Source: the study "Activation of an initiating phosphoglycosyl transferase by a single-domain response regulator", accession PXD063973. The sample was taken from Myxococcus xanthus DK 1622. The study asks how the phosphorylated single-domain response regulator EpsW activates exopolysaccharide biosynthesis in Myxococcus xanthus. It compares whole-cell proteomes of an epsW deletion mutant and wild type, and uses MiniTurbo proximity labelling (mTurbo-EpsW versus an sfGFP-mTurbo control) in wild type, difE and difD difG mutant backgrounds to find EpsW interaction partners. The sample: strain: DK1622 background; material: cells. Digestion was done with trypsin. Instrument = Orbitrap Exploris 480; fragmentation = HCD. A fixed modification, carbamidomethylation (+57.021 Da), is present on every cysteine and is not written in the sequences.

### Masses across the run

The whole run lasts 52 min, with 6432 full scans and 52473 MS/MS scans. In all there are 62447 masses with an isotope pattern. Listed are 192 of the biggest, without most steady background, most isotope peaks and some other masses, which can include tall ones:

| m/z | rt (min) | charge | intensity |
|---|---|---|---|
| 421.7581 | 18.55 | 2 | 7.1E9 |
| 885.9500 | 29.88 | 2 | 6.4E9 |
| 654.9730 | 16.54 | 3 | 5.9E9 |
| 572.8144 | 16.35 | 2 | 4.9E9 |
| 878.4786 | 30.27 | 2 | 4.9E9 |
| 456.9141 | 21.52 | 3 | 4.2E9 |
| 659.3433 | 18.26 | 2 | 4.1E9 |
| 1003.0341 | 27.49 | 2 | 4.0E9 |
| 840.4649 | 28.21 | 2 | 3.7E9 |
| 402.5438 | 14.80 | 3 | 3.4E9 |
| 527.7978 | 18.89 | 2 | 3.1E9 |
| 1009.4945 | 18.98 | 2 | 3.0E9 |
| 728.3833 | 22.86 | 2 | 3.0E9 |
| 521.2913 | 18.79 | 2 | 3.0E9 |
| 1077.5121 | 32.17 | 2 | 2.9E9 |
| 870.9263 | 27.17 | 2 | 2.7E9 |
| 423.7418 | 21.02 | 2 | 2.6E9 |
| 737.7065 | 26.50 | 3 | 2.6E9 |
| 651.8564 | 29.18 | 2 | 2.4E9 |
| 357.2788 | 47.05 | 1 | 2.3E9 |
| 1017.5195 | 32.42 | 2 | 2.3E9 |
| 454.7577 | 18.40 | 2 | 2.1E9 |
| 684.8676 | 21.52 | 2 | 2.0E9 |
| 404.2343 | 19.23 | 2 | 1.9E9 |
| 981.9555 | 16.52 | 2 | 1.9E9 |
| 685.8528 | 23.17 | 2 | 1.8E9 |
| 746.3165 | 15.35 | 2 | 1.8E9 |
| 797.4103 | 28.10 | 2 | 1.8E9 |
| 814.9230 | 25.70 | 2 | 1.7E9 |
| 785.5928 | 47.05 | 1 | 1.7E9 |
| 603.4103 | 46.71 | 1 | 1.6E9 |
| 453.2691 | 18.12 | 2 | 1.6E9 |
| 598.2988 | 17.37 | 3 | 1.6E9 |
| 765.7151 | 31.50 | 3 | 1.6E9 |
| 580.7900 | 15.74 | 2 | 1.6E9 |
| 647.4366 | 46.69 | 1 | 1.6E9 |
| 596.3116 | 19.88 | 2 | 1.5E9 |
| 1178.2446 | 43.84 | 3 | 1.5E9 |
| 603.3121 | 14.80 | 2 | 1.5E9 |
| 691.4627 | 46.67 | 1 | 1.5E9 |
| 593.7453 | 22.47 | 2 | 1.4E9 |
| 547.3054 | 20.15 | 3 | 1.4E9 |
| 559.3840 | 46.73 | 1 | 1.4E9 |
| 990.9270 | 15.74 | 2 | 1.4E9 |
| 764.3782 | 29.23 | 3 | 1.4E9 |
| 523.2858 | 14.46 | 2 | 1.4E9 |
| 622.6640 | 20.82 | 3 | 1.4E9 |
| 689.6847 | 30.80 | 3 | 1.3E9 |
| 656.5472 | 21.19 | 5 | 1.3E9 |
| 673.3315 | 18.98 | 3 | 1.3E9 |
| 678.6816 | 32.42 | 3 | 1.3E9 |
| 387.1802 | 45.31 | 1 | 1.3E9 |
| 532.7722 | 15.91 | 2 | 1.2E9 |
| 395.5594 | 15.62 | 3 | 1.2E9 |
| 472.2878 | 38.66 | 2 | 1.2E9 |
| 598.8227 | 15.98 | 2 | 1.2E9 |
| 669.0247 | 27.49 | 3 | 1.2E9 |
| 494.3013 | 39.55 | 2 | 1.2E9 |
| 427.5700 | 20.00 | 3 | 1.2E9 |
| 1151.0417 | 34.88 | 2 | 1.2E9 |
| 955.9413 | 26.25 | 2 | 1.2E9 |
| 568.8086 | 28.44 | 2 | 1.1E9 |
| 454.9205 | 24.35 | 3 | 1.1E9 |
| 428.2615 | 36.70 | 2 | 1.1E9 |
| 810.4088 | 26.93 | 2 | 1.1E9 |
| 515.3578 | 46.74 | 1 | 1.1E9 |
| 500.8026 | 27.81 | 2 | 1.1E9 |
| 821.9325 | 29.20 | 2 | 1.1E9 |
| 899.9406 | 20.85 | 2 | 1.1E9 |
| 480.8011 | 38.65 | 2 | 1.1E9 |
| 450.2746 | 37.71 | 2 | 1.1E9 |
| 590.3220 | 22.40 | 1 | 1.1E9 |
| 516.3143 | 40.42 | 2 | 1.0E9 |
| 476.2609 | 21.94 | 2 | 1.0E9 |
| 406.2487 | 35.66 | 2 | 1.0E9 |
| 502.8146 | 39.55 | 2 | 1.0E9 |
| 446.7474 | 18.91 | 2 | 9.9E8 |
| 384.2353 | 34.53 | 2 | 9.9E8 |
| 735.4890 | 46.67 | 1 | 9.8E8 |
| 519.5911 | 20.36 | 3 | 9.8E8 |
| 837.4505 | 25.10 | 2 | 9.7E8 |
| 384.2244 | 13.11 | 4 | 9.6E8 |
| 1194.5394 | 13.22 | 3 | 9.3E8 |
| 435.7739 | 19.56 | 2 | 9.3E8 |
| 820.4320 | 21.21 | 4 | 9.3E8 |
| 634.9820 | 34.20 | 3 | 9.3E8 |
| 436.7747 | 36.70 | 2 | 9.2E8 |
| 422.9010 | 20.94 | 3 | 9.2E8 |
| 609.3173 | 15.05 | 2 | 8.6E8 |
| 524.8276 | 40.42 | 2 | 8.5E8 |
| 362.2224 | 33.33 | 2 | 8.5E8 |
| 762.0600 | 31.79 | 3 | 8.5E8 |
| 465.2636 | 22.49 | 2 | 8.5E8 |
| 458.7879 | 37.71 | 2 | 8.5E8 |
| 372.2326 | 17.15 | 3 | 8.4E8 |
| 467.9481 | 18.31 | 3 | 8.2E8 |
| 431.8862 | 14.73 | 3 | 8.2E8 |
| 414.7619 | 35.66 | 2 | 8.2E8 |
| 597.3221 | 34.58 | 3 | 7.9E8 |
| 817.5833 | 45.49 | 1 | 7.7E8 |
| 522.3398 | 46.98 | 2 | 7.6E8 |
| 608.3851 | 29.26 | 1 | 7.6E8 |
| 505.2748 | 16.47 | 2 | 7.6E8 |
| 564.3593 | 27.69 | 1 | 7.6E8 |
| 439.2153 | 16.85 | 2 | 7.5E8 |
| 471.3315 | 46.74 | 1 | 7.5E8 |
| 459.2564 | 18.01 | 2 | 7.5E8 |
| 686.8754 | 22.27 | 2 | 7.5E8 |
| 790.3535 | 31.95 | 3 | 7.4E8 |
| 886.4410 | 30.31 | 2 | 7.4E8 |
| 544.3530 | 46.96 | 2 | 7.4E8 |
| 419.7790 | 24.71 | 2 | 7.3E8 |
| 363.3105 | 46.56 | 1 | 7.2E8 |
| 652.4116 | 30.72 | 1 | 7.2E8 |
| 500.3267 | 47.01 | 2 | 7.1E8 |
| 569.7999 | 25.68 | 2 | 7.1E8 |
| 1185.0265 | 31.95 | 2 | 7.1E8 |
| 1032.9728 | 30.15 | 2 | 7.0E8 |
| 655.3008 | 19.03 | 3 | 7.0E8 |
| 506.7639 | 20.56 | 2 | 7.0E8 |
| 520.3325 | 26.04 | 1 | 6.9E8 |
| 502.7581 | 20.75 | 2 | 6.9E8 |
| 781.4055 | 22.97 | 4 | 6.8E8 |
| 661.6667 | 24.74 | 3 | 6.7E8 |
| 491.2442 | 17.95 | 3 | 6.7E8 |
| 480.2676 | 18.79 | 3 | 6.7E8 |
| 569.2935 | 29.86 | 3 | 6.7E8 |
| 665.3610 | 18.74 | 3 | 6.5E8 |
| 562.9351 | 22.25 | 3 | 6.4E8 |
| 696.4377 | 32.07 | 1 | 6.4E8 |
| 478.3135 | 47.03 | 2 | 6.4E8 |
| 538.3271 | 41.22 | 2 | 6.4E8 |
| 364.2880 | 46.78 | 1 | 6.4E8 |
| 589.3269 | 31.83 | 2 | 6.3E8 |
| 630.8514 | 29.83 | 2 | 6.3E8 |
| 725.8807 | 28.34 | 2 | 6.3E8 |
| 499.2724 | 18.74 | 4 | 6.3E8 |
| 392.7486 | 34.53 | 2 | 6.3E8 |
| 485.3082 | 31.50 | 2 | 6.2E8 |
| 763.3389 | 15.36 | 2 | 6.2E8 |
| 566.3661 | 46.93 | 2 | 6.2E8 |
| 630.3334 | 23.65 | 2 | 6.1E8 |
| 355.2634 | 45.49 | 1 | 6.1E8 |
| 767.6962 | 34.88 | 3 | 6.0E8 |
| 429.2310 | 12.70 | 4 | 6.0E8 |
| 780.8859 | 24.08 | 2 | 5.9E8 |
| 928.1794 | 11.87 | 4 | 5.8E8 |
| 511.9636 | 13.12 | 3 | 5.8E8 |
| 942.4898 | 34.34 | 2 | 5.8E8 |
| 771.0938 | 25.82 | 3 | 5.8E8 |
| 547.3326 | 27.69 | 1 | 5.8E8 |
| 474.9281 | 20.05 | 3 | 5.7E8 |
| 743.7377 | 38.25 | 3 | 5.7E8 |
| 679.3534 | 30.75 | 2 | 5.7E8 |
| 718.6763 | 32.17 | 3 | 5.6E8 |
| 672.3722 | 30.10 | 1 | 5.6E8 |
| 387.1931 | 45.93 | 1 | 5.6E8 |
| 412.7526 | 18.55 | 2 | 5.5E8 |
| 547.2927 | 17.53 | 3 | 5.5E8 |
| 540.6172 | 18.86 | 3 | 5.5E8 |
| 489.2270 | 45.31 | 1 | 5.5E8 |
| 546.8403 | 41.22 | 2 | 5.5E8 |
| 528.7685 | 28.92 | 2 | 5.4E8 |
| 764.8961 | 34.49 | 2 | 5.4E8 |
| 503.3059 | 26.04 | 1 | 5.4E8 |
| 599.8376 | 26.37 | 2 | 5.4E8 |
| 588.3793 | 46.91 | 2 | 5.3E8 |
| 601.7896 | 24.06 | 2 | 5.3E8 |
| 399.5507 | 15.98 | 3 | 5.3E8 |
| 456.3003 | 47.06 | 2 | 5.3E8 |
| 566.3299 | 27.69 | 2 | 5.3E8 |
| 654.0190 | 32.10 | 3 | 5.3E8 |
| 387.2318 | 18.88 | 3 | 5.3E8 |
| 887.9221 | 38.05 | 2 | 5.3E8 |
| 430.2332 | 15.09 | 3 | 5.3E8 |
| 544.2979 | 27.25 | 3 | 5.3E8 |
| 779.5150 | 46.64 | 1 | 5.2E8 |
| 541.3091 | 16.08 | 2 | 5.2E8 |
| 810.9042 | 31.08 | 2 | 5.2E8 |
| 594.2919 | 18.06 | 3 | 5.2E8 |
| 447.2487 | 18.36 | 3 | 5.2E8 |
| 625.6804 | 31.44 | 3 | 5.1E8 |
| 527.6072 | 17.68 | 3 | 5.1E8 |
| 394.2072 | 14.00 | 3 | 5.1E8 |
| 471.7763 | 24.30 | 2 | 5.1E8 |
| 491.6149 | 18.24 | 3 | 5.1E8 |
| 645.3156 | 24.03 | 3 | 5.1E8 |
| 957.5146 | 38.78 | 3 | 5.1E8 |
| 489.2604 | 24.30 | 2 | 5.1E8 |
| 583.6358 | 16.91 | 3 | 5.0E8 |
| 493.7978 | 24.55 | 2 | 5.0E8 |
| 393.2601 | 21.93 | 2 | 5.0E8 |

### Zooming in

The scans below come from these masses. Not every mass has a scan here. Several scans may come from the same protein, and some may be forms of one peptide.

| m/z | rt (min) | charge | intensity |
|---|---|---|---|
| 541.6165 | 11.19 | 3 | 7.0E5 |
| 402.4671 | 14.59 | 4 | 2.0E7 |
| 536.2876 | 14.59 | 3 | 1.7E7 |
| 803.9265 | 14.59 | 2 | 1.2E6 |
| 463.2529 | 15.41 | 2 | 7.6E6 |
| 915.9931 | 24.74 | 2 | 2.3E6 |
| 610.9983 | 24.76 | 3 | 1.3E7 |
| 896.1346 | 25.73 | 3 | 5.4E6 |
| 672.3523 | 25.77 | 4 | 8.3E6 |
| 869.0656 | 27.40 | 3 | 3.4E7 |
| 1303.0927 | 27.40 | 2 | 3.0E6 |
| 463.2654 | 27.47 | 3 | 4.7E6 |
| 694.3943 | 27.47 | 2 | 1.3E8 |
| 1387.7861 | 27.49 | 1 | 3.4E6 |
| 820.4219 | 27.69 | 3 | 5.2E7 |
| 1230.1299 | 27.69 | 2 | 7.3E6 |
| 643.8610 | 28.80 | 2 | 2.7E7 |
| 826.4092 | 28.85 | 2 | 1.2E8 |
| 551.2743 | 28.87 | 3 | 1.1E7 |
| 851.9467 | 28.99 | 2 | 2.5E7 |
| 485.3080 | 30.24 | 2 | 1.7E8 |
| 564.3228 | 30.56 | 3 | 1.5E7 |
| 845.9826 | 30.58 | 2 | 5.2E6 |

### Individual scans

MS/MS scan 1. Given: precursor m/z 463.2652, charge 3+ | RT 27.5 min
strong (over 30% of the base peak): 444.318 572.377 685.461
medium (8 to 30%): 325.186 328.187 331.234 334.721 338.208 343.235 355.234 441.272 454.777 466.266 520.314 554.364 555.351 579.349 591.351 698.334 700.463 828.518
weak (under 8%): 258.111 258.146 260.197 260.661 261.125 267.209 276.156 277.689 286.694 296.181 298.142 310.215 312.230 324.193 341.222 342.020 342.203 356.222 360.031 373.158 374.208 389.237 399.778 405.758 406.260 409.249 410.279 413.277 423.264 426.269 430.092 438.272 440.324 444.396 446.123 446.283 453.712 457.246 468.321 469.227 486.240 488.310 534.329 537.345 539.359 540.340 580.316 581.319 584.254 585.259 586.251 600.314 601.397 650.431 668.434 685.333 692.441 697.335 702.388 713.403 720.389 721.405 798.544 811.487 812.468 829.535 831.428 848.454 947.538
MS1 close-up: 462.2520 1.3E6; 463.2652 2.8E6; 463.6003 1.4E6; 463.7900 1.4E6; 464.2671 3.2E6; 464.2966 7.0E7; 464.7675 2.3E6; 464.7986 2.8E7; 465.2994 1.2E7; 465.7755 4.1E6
Best match: VVELVQEAPYLK (90%)
Protein: Lon protease 2 (lon2, P36774)
Assigned peaks: [(260.197, "y2"), (260.661, "y4^2"), (296.181, "y5^2"), (328.187, "b3"), (413.277, "a4"), (423.264, "y3"), (441.272, "b4"), (520.314, "y4"), (540.340, "b5"), (591.351, "y5"), (702.388, "y6-H2O"), (720.389, "y6"), (831.428, "y7-NH3"), (848.454, "y7")]

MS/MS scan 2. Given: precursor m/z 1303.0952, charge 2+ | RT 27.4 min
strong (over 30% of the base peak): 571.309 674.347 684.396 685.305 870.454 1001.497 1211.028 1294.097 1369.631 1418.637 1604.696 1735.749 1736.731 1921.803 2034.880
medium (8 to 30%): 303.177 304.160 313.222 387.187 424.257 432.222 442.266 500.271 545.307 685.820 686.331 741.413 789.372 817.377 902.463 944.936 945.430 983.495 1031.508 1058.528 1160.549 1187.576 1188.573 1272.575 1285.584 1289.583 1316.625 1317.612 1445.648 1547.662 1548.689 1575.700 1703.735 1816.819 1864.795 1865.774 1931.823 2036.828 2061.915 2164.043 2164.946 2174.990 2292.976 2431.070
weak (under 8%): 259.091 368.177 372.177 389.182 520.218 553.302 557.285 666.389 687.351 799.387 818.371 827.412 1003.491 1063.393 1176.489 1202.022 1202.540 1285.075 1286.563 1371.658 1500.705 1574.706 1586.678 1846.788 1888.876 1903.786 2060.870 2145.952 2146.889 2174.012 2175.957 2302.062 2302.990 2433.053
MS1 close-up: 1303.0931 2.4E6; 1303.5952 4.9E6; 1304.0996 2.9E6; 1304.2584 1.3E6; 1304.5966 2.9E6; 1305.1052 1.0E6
Best match: AIKEELGEMGEEEEELDELQER (99%)
Protein: Lon protease 2 (lon2, P36774)
Assigned peaks: [(259.091, "internal EE"), (304.160, "y2"), (313.222, "b3"), (372.177, "internal EEL"), (387.187, "internal KEE"), (424.257, "b4-H2O"), (432.222, "y3"), (442.266, "b4"), (500.271, "internal IKEE"), (545.307, "y4"), (553.302, "b5-H2O"), (571.309, "b5"), (666.389, "b6-H2O"), (674.347, "y5"), (684.396, "b6"), (741.413, "b7"), (789.372, "y6"), (870.454, "b8"), (902.463, "y7"), (983.495, "b9-H2O"), (1001.497, "b9"), (1031.508, "y8"), (1058.528, "b10"), (1160.549, "y9"), (1187.576, "b11"), (1188.573, "b11+i"), (1202.022, "y20-H2O^2"), (1202.540, "y20-NH3^2"), (1211.028, "y20^2"), (1272.575, "y10-NH3"), (1289.583, "y10"), (1294.097, "precursor-H2O^2"), (1316.625, "b12"), (1418.637, "y11"), (1445.648, "b13"), (1547.662, "y12"), (1574.706, "b14"), (1575.700, "b14+i"), (1586.678, "y13-H2O"), (1604.696, "y13"), (1703.735, "b15"), (1735.749, "y14"), (1816.819, "b16"), (1846.788, "y15-H2O"), (1864.795, "y15"), (1903.786, "y16-H2O"), (1921.803, "y16"), (1931.823, "b17"), (2034.880, "y17"), (2060.870, "b18"), (2145.952, "y18-H2O"), (2146.889, "y18-NH3"), (2174.012, "b19"), (2292.976, "y19"), (2302.062, "b20"), (2431.070, "b21")]

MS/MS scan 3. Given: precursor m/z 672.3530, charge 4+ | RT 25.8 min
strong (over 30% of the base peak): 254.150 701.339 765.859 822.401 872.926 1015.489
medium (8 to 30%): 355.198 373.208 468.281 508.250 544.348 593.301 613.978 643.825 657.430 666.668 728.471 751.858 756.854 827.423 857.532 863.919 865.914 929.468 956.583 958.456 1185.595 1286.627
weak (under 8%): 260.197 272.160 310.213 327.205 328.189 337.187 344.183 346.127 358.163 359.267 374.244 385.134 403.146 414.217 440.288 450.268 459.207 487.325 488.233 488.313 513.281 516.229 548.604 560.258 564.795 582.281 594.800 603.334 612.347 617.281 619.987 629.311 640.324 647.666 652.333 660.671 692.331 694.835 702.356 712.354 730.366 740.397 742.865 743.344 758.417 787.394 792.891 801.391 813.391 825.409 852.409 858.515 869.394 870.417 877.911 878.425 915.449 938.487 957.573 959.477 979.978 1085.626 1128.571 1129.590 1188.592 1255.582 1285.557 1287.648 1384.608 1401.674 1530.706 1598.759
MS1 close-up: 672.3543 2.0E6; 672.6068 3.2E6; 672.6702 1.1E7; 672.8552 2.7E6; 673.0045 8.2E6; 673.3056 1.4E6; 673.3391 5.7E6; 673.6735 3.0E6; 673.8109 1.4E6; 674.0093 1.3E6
Best match: ARVDAVEDKTSSENVEVEALGINLK (99%)
Protein: Lon protease 2 (lon2, P36774)
Assigned peaks: [(260.197, "y2"), (328.189, "internal VEV"), (358.163, "internal EVE"), (374.244, "y3"), (487.325, "y4"), (513.281, "b5"), (544.348, "y5"), (612.347, "b6"), (657.430, "y6"), (694.835, "b13^2"), (728.471, "y7"), (742.865, "b14-H2O^2"), (743.344, "b14-NH3^2"), (751.858, "b14^2"), (787.394, "y22^3"), (792.891, "b15-NH3^2"), (801.391, "b15^2"), (865.914, "b16^2"), (915.449, "b17^2"), (956.583, "y9"), (979.978, "b18^2"), (1015.489, "b19^2"), (1085.626, "y10")]
Apparently also in the isolation window: GTLTIEDTGIGMSHDELVK (3+), giving b3 272.160, y3 359.267, b4 373.208, y5 603.334, b7 730.366, y6 740.397, y7 827.423, y10 1128.571, y11 1185.595, y13 1401.674, y14 1530.706

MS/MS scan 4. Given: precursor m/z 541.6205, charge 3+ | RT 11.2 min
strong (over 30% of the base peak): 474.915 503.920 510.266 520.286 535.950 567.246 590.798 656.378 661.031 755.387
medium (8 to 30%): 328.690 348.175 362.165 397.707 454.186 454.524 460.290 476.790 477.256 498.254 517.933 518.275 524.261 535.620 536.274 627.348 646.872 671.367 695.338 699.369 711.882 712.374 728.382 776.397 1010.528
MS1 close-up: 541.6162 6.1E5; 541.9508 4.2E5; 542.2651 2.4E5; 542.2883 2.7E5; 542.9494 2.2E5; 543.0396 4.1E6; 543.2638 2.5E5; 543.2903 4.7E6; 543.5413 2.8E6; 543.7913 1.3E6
Best match: LSNKIDSAVKGEM(ox)SK (90%)
Protein: Lon protease 2 (lon2, P36774)
Assigned peaks: [(348.175, "y6^2"), (397.707, "y7^2"), (474.915, "y13^3"), (520.286, "b10-NH3^2"), (535.620, "precursor-H2O^3"), (535.950, "precursor-NH3^3"), (567.246, "y5"), (590.798, "y11^2"), (671.367, "b6"), (695.338, "y6"), (755.387, "y14^2"), (776.397, "y7-H2O")]

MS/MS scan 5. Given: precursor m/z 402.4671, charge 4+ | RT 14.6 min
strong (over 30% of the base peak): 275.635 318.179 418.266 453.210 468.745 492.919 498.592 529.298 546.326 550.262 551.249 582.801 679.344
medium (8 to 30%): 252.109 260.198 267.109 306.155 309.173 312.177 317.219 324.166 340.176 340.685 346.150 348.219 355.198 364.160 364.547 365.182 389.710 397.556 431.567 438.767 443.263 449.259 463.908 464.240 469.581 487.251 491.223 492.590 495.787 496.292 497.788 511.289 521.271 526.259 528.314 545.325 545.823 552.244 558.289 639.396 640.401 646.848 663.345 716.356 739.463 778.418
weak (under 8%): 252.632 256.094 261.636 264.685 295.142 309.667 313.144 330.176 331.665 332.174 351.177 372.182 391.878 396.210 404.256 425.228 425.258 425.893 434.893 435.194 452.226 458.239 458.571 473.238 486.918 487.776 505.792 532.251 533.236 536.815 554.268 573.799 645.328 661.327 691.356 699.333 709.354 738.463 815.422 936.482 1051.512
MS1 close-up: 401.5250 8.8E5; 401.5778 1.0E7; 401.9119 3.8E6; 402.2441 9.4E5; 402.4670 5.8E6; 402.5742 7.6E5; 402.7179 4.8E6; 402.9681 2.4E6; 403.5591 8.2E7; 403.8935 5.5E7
Relative to scan 4, this peptide measures about 16.00 Da lighter. Moved by the same mass, divided by the ion's charge: scan 4's y5 to 551.249, y6 to 679.344, y6^2 to 340.176, y7^2 to 389.710, y11^2 to 582.801.
Best match: LSNKIDSAVKGEMSK (99%)
Protein: Lon protease 2 (lon2, P36774)
Assigned peaks: [(330.176, "internal SNK"), (331.665, "y6-NH3^2"), (340.176, "y6^2"), (351.177, "y10^3"), (365.182, "y3"), (389.710, "y7^2"), (425.228, "y8^2"), (431.567, "y12^3"), (443.263, "b4"), (458.571, "b13^3"), (468.745, "y9^2"), (469.581, "y13^3"), (498.592, "y14^3"), (526.259, "y10^2"), (533.236, "y5-H2O"), (551.249, "y5"), (573.799, "y11-H2O^2"), (582.801, "y11^2"), (646.848, "y12^2"), (661.327, "y6-H2O"), (679.344, "y6"), (778.418, "y7"), (936.482, "y9"), (1051.512, "y10")]

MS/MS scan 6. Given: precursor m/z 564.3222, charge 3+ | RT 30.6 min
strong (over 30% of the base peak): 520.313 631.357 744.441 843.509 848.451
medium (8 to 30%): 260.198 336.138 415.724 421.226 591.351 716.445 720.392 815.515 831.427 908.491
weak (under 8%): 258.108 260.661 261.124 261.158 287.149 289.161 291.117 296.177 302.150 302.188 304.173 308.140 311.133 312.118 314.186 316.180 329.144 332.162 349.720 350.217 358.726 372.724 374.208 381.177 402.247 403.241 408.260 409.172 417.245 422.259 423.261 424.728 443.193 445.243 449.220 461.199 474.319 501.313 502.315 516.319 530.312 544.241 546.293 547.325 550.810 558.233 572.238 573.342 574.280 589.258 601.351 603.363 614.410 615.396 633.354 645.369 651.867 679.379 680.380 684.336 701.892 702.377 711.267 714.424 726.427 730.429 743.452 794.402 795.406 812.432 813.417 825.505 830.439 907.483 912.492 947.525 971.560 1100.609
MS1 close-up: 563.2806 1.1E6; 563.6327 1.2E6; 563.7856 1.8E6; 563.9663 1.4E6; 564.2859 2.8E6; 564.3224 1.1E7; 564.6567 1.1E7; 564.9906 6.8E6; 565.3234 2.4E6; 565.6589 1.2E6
Compared with scan 1, this peptide measures about 303.17 Da heavier. Shared peaks include that scan's y2, y3, y4, y4^2, y5, y5^2, y6 and y7. Moved by the same mass: that scan's b3 to 631.357 (b5 here), b4 to 744.441 (b6 here), b5 to 843.509 (b7 here).
Best match: FRVVELVQEAPYLK (99%)
Protein: Lon protease 2 (lon2, P36774)
Assigned peaks: [(258.108, "internal QE"), (260.198, "y2"), (260.661, "y4^2"), (261.124, "internal PY"), (287.149, "b2-NH3"), (296.177, "y5^2"), (304.173, "b2"), (311.133, "internal QEA-H2O"), (316.180, "b5^2"), (329.144, "internal QEA"), (332.162, "internal APY"), (372.724, "b6^2"), (374.208, "internal PYL"), (403.241, "b3"), (415.724, "y7-H2O^2"), (422.259, "b7^2"), (423.261, "y3"), (424.728, "y7^2"), (445.243, "internal APYL"), (474.319, "a4"), (502.315, "b4"), (520.313, "y4"), (550.810, "b9^2"), (591.351, "y5"), (603.363, "a5"), (631.357, "b5"), (702.377, "y6-H2O"), (716.445, "a6"), (720.392, "y6"), (726.427, "b6-H2O"), (744.441, "b6"), (815.515, "a7"), (825.505, "b7-H2O"), (830.439, "y7-H2O"), (831.427, "y7-NH3"), (843.509, "b7"), (848.451, "y7"), (947.525, "y8"), (971.560, "b8"), (1100.609, "b9")]

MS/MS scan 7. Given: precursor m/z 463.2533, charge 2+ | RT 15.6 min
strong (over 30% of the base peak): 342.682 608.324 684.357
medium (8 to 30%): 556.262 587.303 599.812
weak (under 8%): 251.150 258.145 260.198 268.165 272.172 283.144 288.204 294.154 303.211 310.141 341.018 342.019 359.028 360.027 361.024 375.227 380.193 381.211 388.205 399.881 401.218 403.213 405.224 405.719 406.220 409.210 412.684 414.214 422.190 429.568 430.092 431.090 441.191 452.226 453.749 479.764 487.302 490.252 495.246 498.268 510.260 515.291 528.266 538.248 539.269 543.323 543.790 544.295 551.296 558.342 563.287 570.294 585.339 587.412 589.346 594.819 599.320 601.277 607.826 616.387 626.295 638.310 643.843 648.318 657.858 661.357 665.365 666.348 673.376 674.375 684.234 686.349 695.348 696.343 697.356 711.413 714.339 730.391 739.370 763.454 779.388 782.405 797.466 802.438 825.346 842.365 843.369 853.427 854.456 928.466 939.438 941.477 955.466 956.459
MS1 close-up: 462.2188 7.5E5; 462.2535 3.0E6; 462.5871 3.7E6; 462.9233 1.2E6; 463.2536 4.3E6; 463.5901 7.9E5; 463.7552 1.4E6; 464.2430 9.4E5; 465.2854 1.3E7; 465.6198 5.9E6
Best match: AGLPPDVEK (99%)
Protein: Lon protease 2 (lon2, P36774)
Assigned peaks: [(258.145, "y2-H2O"), (268.165, "internal GLP"), (294.154, "y5^2"), (310.141, "internal PPD"), (342.682, "y6^2"), (375.227, "y3"), (409.210, "internal PPDV"), (490.252, "y4"), (538.248, "internal PPDVE"), (587.303, "y5"), (666.348, "y6-H2O"), (684.357, "y6"), (779.388, "b8"), (854.456, "y8")]

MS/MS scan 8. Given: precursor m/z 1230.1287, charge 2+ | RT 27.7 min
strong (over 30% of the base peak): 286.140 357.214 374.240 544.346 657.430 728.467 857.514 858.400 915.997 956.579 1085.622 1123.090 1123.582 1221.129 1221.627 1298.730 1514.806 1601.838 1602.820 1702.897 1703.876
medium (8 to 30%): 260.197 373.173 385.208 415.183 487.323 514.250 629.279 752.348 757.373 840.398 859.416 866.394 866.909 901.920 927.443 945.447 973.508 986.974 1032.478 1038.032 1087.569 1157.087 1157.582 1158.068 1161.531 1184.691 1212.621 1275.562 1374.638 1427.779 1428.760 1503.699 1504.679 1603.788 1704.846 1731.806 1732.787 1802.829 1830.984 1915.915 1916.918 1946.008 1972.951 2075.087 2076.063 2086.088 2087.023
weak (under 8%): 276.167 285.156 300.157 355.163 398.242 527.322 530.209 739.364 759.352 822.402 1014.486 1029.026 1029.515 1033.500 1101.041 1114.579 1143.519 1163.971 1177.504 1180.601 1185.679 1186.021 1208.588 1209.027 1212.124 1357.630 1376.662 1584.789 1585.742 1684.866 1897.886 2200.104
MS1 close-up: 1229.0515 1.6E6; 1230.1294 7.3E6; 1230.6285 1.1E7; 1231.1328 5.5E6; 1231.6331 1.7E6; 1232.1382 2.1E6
Against scan 3, the neutral mass is about 227.14 Da lighter. The peaks in common include that scan's y2, y3, y4, y5, y6, y7, y9 and y10. Shifted by that mass, divided by the ion's charge: scan 3's b5 to 286.140 (b3 here), b6 to 385.208 (b4 here), b16^2 to 752.348 (b14^2 here), b18^2 to 866.394 (b16^2 here), b19^2 to 901.920 (b17^2 here).
Best match: VDAVEDKTSSENVEVEALGINLK (99%)
Protein: Lon protease 2 (lon2, P36774)
Assigned peaks: [(260.197, "y2"), (285.156, "internal GIN"), (286.140, "b3"), (300.157, "internal AVE"), (355.163, "internal EDK-H2O"), (357.214, "y3-NH3"), (373.173, "internal EDK"), (374.240, "y3"), (385.208, "b4"), (398.242, "internal LGIN"), (415.183, "internal DAVE"), (487.323, "y4"), (514.250, "b5"), (527.322, "y5-NH3"), (544.346, "y5"), (629.279, "b6"), (657.430, "y6"), (728.467, "y7"), (739.364, "b7-H2O"), (752.348, "b14^2"), (757.373, "b7"), (857.514, "y8"), (866.394, "b16^2"), (901.920, "b17^2"), (915.997, "y17^2"), (927.443, "b9-H2O"), (945.447, "b9"), (956.579, "y9"), (973.508, "y18^2"), (986.974, "b19^2"), (1014.486, "b10-H2O"), (1029.026, "y19-H2O^2"), (1029.515, "y19-NH3^2"), (1032.478, "b10"), (1038.032, "y19^2"), (1085.622, "y10"), (1087.569, "y20^2"), (1114.579, "y21-NH3^2"), (1123.090, "y21^2"), (1123.582, "y21^2+i"), (1143.519, "b11-H2O"), (1157.087, "b22^2"), (1157.582, "b22^2+i"), (1161.531, "b11"), (1180.601, "y22^2"), (1184.691, "y11"), (1221.129, "precursor-H2O^2"), (1221.627, "precursor-NH3^2"), (1275.562, "b12"), (1298.730, "y12"), (1357.630, "b13-NH3"), (1374.638, "b13"), (1427.779, "y13"), (1503.699, "b14"), (1514.806, "y14"), (1585.742, "b15-NH3"), (1601.838, "y15"), (1684.866, "y16-H2O"), (1702.897, "y16"), (1731.806, "b16"), (1802.829, "b17"), (1830.984, "y17"), (1897.886, "b18-H2O"), (1915.915, "b18"), (1916.918, "b18+i"), (1946.008, "y18"), (1972.951, "b19")]

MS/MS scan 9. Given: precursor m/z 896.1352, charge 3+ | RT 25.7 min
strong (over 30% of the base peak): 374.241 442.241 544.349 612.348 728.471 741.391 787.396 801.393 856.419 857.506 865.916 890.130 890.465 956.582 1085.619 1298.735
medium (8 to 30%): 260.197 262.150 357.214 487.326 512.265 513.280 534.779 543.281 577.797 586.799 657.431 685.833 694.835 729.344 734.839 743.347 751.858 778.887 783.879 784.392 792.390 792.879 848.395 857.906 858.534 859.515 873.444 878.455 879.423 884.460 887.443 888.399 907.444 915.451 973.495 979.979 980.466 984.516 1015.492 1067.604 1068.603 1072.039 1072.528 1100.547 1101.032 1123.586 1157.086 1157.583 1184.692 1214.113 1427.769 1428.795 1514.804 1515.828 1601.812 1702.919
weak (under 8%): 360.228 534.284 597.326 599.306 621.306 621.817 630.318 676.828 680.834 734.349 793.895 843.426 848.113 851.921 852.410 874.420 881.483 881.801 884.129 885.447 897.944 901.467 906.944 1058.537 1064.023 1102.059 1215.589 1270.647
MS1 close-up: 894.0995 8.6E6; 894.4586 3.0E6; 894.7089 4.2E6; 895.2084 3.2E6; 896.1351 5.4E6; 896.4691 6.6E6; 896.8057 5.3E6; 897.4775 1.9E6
The same neutral mass as scan 3, in a different charge state and at about the same time. Recurring here: that scan's y2, y3, y4, y5, y6, y7, y9 and y10.
Best match: ARVDAVEDKTSSENVEVEALGINLK (99%)
Protein: Lon protease 2 (lon2, P36774)
Assigned peaks: [(260.197, "y2"), (357.214, "y3-NH3"), (374.241, "y3"), (442.241, "b4"), (487.326, "y4"), (513.280, "b5"), (534.284, "b10-H2O^2"), (534.779, "b10-NH3^2"), (543.281, "b10^2"), (544.349, "y5"), (577.797, "b11-H2O^2"), (586.799, "b11^2"), (612.348, "b6"), (621.306, "b12-H2O^2"), (630.318, "b12^2"), (657.431, "y6"), (685.833, "b13-H2O^2"), (694.835, "b13^2"), (728.471, "y7"), (741.391, "b7"), (743.347, "b14-NH3^2"), (751.858, "b14^2"), (792.390, "b15-H2O^2"), (792.879, "b15-NH3^2"), (801.393, "b15^2"), (843.426, "y16-NH3^2"), (856.419, "b8"), (857.506, "y8"), (865.916, "b16^2"), (890.130, "precursor-H2O^3"), (890.465, "precursor-NH3^3"), (906.944, "b17-NH3^2"), (915.451, "b17^2"), (956.582, "y9"), (973.495, "y18^2"), (979.979, "b18^2"), (984.516, "b9"), (1015.492, "b19^2"), (1067.604, "y10-H2O"), (1068.603, "y10-NH3"), (1072.039, "b20^2"), (1085.619, "y10"), (1100.547, "b21^2"), (1157.086, "b22^2"), (1157.583, "b22^2+i"), (1184.692, "y11"), (1214.113, "b23^2"), (1270.647, "b24^2"), (1298.735, "y12"), (1427.769, "y13"), (1514.804, "y14")]

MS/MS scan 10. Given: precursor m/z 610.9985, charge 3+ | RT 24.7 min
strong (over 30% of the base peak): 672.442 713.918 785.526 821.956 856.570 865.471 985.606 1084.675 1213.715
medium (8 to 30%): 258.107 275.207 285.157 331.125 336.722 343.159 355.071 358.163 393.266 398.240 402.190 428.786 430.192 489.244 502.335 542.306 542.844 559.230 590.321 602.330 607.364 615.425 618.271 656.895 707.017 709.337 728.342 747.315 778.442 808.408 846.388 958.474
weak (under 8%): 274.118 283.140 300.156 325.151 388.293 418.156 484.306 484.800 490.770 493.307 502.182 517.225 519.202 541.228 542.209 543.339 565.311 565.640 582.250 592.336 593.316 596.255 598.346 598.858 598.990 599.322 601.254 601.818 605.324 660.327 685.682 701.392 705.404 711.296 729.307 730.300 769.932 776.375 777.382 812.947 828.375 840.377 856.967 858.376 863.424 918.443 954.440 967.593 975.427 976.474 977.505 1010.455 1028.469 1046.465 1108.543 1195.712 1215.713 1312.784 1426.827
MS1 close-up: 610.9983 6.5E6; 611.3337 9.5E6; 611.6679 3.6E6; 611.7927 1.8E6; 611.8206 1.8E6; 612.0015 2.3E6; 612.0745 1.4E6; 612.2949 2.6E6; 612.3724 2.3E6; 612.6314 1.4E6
Best match: TSSENVEVEALGINLKK (99%)
Protein: Lon protease 2 (lon2, P36774)
Assigned peaks: [(258.107, "b3-H2O"), (275.207, "y2"), (285.157, "internal GIN"), (300.156, "internal VEA"), (325.151, "internal ENV-H2O"), (331.125, "internal SEN"), (336.722, "y6^2"), (343.159, "internal ENV"), (358.163, "internal EVE"), (388.293, "y3"), (393.266, "y7^2"), (398.240, "internal LGIN"), (418.156, "internal SSEN"), (428.786, "y8^2"), (430.192, "internal SENV"), (484.306, "y9-H2O^2"), (493.307, "y9^2"), (502.182, "b5-NH3"), (502.335, "y4"), (519.202, "b5"), (542.844, "y10^2"), (601.254, "b6-NH3"), (605.324, "precursor-NH3^3"), (607.364, "y11^2"), (615.425, "y5"), (618.271, "b6"), (656.895, "y12^2"), (672.442, "y6"), (705.404, "y13-NH3^2"), (713.918, "y13^2"), (729.307, "b7-H2O"), (747.315, "b7"), (769.932, "y14-NH3^2"), (778.442, "y14^2"), (785.526, "y7"), (812.947, "y15-H2O^2"), (821.956, "y15^2"), (828.375, "b8-H2O"), (846.388, "b8"), (856.570, "y8"), (856.967, "y16-NH3^2"), (865.471, "y16^2"), (967.593, "y9-H2O"), (975.427, "b9"), (985.606, "y9"), (1046.465, "b10"), (1084.675, "y10"), (1195.712, "y11-H2O"), (1213.715, "y11"), (1312.784, "y12"), (1426.827, "y13")]

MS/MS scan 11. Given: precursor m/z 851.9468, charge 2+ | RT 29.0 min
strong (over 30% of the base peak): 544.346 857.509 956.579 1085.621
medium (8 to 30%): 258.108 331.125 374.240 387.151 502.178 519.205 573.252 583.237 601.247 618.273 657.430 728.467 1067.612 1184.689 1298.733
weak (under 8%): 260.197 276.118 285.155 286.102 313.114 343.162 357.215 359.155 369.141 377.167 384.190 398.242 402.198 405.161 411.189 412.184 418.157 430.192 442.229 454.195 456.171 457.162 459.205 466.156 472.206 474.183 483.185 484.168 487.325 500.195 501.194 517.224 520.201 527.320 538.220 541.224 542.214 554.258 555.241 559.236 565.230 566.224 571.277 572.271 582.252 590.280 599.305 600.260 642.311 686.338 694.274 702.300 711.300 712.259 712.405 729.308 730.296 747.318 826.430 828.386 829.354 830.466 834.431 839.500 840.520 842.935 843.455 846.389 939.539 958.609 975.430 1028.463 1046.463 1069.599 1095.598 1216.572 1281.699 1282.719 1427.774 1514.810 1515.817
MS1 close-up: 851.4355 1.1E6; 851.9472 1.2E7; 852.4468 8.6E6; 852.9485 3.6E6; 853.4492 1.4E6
Relative to scan 10, this peptide measures about 128.09 Da lighter. Shared peaks include that scan's b5, b6, b7, b8, b9 and b10. Moved by the same mass: scan 10's y3 to 260.197 (y2 here), y4 to 374.240 (y3 here), y5 to 487.325 (y4 here), y6 to 544.346 (y5 here), y7 to 657.430 (y6 here).
Best match: TSSENVEVEALGINLK (99%)
Protein: Lon protease 2 (lon2, P36774)
Assigned peaks: [(258.108, "b3-H2O"), (260.197, "y2"), (276.118, "b3"), (285.155, "internal GIN"), (313.114, "internal SEN-H2O"), (331.125, "internal SEN"), (343.162, "internal ENV"), (357.215, "y3-NH3"), (374.240, "y3"), (377.167, "a4"), (387.151, "b4-H2O"), (398.242, "internal LGIN"), (405.161, "b4"), (418.157, "internal SSEN"), (430.192, "internal SENV"), (442.229, "internal NVEV"), (472.206, "internal ENVE"), (487.325, "y4"), (501.194, "b5-H2O"), (502.178, "b5-NH3"), (519.205, "b5"), (527.320, "y5-NH3"), (544.346, "y5"), (590.280, "a6"), (600.260, "b6-H2O"), (601.247, "b6-NH3"), (618.273, "b6"), (657.430, "y6"), (728.467, "y7"), (729.308, "b7-H2O"), (730.296, "b7-NH3"), (747.318, "b7"), (829.354, "b8-NH3"), (839.500, "y8-H2O"), (842.935, "precursor-H2O^2"), (846.389, "b8"), (857.509, "y8"), (956.579, "y9"), (975.430, "b9"), (1028.463, "b10-H2O"), (1046.463, "b10"), (1067.612, "y10-H2O"), (1085.621, "y10"), (1184.689, "y11"), (1216.572, "b12"), (1281.699, "y12-NH3"), (1298.733, "y12"), (1427.774, "y13"), (1514.810, "y14"), (1515.817, "y14+i")]

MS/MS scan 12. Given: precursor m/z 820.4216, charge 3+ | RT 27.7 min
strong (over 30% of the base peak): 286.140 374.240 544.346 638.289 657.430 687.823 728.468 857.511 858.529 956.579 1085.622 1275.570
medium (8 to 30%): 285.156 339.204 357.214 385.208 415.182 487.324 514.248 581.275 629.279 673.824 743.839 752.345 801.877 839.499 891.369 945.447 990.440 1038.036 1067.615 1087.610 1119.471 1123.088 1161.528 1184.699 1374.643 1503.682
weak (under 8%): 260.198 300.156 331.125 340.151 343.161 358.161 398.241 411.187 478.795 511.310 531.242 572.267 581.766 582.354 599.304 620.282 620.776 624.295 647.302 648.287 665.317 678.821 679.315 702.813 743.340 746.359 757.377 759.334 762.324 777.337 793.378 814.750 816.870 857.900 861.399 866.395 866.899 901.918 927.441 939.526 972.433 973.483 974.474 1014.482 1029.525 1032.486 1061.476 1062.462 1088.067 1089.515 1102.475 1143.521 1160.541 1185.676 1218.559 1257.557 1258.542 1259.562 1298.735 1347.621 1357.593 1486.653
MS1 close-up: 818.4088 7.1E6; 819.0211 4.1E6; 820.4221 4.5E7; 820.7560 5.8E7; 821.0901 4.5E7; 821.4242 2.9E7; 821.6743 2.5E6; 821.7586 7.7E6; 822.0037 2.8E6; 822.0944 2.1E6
The same neutral mass as scan 8, at another charge and at about the same time. Shared peaks include scan 8's y7, y8, y9, y10, y11, y12, y19^2 and y21^2.
Best match: VDAVEDKTSSENVEVEALGINLK (99%)
Protein: Lon protease 2 (lon2, P36774)
Assigned peaks: [(260.198, "y2"), (285.156, "internal GIN"), (286.140, "b3"), (300.156, "internal AVE"), (331.125, "internal SEN"), (340.151, "internal EVE-H2O"), (343.161, "internal ENV"), (357.214, "y3-NH3"), (358.161, "internal EVE"), (374.240, "y3"), (385.208, "b4"), (398.241, "internal LGIN"), (415.182, "internal DAVE"), (478.795, "y9^2"), (487.324, "y4"), (514.248, "b5"), (544.346, "y5"), (572.267, "b11-H2O^2"), (629.279, "b6"), (638.289, "b12^2"), (657.430, "y6"), (678.821, "b13-H2O^2"), (679.315, "b13-NH3^2"), (687.823, "b13^2"), (728.468, "y7"), (743.340, "b14-H2O^2"), (743.839, "b14-NH3^2"), (752.345, "b14^2"), (757.377, "b7"), (801.877, "b15^2"), (814.750, "precursor-NH3^3"), (839.499, "y8-H2O"), (857.511, "y8"), (866.395, "b16^2"), (866.899, "b16^2+i"), (901.918, "b17^2"), (927.441, "b9-H2O"), (945.447, "b9"), (956.579, "y9"), (1014.482, "b10-H2O"), (1029.525, "y19-NH3^2"), (1032.486, "b10"), (1038.036, "y19^2"), (1067.615, "y10-H2O"), (1085.622, "y10"), (1123.088, "y21^2"), (1143.521, "b11-H2O"), (1161.528, "b11"), (1184.699, "y11"), (1257.557, "b12-H2O"), (1258.542, "b12-NH3"), (1275.570, "b12"), (1298.735, "y12"), (1374.643, "b13"), (1486.653, "b14-NH3"), (1503.682, "b14")]

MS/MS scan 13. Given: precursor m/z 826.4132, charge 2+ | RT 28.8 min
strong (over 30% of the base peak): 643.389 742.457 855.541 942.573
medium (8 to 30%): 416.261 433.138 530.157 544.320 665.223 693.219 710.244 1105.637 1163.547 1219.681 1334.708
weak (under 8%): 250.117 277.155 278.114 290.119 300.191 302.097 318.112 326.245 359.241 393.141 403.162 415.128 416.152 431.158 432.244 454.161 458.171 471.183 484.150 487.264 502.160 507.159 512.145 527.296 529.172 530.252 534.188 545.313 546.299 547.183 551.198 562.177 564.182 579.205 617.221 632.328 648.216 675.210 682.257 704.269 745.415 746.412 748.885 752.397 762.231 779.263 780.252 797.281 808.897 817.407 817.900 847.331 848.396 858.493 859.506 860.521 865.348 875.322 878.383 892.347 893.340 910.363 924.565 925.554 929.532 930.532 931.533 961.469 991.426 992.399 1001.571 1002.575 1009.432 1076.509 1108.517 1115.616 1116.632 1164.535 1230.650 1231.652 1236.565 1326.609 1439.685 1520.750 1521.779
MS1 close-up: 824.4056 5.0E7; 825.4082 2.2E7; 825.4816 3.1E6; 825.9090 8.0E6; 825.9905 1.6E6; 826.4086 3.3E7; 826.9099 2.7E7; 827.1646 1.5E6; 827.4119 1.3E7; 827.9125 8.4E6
Best match: MGEDNYSLVVQGLAR (99%)
Protein: Lon protease 2 (lon2, P36774)
Assigned peaks: [(250.117, "internal NY-CO"), (278.114, "internal NY"), (290.119, "a3"), (300.191, "internal SLV"), (302.097, "internal GED"), (318.112, "b3"), (359.241, "y3"), (393.141, "internal DNY"), (415.128, "b4-H2O"), (416.261, "y4"), (433.138, "b4"), (527.296, "y5-NH3"), (529.172, "b5-H2O"), (530.157, "b5-NH3"), (544.320, "y5"), (547.183, "b5"), (643.389, "y6"), (693.219, "b6-NH3"), (710.244, "b6"), (742.457, "y7"), (779.263, "b7-H2O"), (780.252, "b7-NH3"), (797.281, "b7"), (817.407, "precursor-H2O^2"), (817.900, "precursor-NH3^2"), (855.541, "y8"), (892.347, "b8-H2O"), (893.340, "b8-NH3"), (910.363, "b8"), (924.565, "y9-H2O"), (925.554, "y9-NH3"), (942.573, "y9"), (991.426, "b9-H2O"), (992.399, "b9-NH3"), (1009.432, "b9"), (1105.637, "y10"), (1219.681, "y11"), (1236.565, "b11"), (1334.708, "y12")]
Apparently also in the isolation window: LVLYSDISEAELDGK (2+), giving b3 326.245, y4 432.244, y6 632.328, y8 848.396, y10 1076.509, y11 1163.547, y12 1326.609, y13 1439.685

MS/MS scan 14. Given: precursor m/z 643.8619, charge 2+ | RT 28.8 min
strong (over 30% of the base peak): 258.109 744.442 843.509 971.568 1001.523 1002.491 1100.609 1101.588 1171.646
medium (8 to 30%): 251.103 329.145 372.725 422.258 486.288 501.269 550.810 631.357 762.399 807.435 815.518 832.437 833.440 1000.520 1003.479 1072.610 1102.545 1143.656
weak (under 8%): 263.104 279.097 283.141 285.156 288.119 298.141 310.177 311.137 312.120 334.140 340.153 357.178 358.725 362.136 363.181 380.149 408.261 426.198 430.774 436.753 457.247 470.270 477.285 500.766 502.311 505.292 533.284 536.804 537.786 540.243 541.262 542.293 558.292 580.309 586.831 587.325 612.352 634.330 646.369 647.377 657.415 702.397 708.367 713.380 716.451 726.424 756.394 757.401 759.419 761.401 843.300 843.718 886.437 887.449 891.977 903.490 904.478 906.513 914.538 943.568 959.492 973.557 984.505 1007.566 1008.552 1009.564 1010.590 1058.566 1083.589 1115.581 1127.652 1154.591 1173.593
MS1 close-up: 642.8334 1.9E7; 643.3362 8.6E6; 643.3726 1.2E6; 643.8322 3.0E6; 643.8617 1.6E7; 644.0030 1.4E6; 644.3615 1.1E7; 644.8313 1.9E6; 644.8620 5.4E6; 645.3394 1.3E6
Compared with scan 6, this peptide measures about 404.24 Da lighter. Recurring here: scan 6's b5, b6, b6^2, b7, b7^2, b8, b9 and b9^2.
Best match: FRVVELVQEAP (98%)
Protein: Lon protease 2 (lon2, P36774)
Assigned peaks: [(258.109, "internal QE"), (298.141, "y3-H2O"), (311.137, "internal QEA-H2O"), (329.145, "internal QEA"), (357.178, "internal VQE"), (372.725, "b6^2"), (422.258, "b7^2"), (426.198, "y4-H2O"), (477.285, "b8-H2O^2"), (486.288, "b8^2"), (502.311, "b4"), (542.293, "b9-NH3^2"), (550.810, "b9^2"), (631.357, "b5"), (726.424, "b6-H2O"), (744.442, "b6"), (815.518, "a7"), (843.509, "b7"), (943.568, "a8"), (971.568, "b8"), (1072.610, "a9"), (1083.589, "b9-NH3"), (1100.609, "b9"), (1143.656, "a10"), (1171.646, "b10")]

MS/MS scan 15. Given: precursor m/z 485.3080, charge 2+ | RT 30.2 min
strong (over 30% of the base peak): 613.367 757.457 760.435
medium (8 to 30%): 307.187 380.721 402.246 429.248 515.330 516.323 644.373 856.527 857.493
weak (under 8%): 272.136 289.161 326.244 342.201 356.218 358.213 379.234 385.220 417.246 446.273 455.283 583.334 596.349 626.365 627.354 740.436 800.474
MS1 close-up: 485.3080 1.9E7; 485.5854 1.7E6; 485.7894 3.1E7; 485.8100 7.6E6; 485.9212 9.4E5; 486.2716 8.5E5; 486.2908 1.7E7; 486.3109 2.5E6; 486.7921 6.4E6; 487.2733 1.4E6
Best match: LVLELLNR (99%)
Protein: Lon protease 2 (lon2, P36774)
Assigned peaks: [(272.136, "y2-NH3"), (289.161, "y2"), (326.244, "b3"), (342.201, "internal VLE"), (356.218, "internal LEL"), (379.234, "y6^2"), (385.220, "y3-NH3"), (402.246, "y3"), (455.283, "b4"), (515.330, "y4"), (626.365, "y5-H2O"), (644.373, "y5"), (740.436, "y6-NH3"), (757.457, "y6"), (856.527, "y7")]
Apparently also in the isolation window: LPFPVLER (2+), giving b3 358.213, y3 417.246, y5 613.367, y6 760.435, y7 857.493

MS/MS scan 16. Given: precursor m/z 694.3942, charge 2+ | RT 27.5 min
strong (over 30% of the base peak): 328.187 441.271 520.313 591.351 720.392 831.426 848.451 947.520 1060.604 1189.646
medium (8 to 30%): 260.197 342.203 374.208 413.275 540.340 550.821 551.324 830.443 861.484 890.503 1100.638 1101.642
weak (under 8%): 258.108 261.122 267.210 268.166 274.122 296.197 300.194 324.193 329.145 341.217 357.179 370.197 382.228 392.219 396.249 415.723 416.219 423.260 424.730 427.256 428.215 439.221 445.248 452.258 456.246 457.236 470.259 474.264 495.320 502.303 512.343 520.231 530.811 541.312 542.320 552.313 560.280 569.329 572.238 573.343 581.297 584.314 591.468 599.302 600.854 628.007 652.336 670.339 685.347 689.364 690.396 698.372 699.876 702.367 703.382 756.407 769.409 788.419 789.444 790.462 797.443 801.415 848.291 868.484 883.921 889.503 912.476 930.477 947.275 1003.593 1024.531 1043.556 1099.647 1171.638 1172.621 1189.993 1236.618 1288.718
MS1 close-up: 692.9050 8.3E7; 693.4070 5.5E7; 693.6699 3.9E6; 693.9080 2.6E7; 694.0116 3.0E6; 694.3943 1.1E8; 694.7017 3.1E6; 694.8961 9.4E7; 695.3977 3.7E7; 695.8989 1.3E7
Same neutral mass as scan 1, in a different charge state and at about the same time. Shared peaks include that scan's b4, b5, y2, y3, y4, y5, y6 and y7.
Best match: VVELVQEAPYLK (99%)
Protein: Lon protease 2 (lon2, P36774)
Assigned peaks: [(258.108, "internal QE"), (260.197, "y2"), (261.122, "internal PY"), (300.194, "a3"), (324.193, "internal VEL-H2O"), (328.187, "b3"), (329.145, "internal QEA"), (341.217, "internal LVQ"), (342.203, "internal VEL"), (357.179, "internal VQE"), (374.208, "internal PYL"), (413.275, "a4"), (415.723, "y7-H2O^2"), (416.219, "y7-NH3^2"), (423.260, "y3"), (424.730, "y7^2"), (428.215, "internal VQEA"), (441.271, "b4"), (445.248, "internal APYL"), (470.259, "internal ELVQ"), (474.264, "y8^2"), (502.303, "y4-H2O"), (512.343, "a5"), (520.313, "y4"), (530.811, "y9^2"), (540.340, "b5"), (591.351, "y5"), (720.392, "y6"), (797.443, "b7"), (830.443, "y7-H2O"), (831.426, "y7-NH3"), (848.451, "y7"), (868.484, "b8"), (947.520, "y8"), (1060.604, "y9"), (1171.638, "y10-H2O"), (1172.621, "y10-NH3"), (1189.646, "y10"), (1288.718, "y11")]

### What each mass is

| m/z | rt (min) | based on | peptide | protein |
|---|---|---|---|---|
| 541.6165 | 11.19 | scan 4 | LSNKIDSAVKGEM(ox)SK | lon2 |
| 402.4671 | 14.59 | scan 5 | LSNKIDSAVKGEMSK | lon2 |
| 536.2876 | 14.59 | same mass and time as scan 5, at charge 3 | LSNKIDSAVKGEMSK | lon2 |
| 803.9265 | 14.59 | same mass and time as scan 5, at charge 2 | LSNKIDSAVKGEMSK | lon2 |
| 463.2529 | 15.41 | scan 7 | AGLPPDVEK | lon2 |
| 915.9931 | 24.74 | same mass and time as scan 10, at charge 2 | TSSENVEVEALGINLKK | lon2 |
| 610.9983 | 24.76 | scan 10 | TSSENVEVEALGINLKK | lon2 |
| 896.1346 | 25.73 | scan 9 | ARVDAVEDKTSSENVEVEALGINLK | lon2 |
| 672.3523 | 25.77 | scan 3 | ARVDAVEDKTSSENVEVEALGINLK | lon2 |
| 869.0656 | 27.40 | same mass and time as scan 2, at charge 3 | AIKEELGEMGEEEEELDELQER | lon2 |
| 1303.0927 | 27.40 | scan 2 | AIKEELGEMGEEEEELDELQER | lon2 |
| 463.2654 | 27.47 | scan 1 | VVELVQEAPYLK | lon2 |
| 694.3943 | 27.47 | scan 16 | VVELVQEAPYLK | lon2 |
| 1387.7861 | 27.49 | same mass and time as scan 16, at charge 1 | VVELVQEAPYLK | lon2 |
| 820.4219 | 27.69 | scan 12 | VDAVEDKTSSENVEVEALGINLK | lon2 |
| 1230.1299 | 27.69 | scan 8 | VDAVEDKTSSENVEVEALGINLK | lon2 |
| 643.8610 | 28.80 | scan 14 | FRVVELVQEAP | lon2 |
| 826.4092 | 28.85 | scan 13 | MGEDNYSLVVQGLAR | lon2 |
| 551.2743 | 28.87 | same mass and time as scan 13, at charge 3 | MGEDNYSLVVQGLAR | lon2 |
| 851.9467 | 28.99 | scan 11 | TSSENVEVEALGINLK | lon2 |
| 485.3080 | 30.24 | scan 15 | LVLELLNR | lon2 |
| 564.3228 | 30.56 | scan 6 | FRVVELVQEAPYLK | lon2 |
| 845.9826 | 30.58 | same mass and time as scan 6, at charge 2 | FRVVELVQEAPYLK | lon2 |

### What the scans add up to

- Scans 1, 2, 3, 4, 5, 6, 7, 8, 9, 10, 11, 12, 13, 14, 15 and 16: 12 peptides of Lon protease 2 (lon2, P36774). These scans cover residues 105-159, 218-225, 232-246, 259-280 and 284-292 of its 827 residues.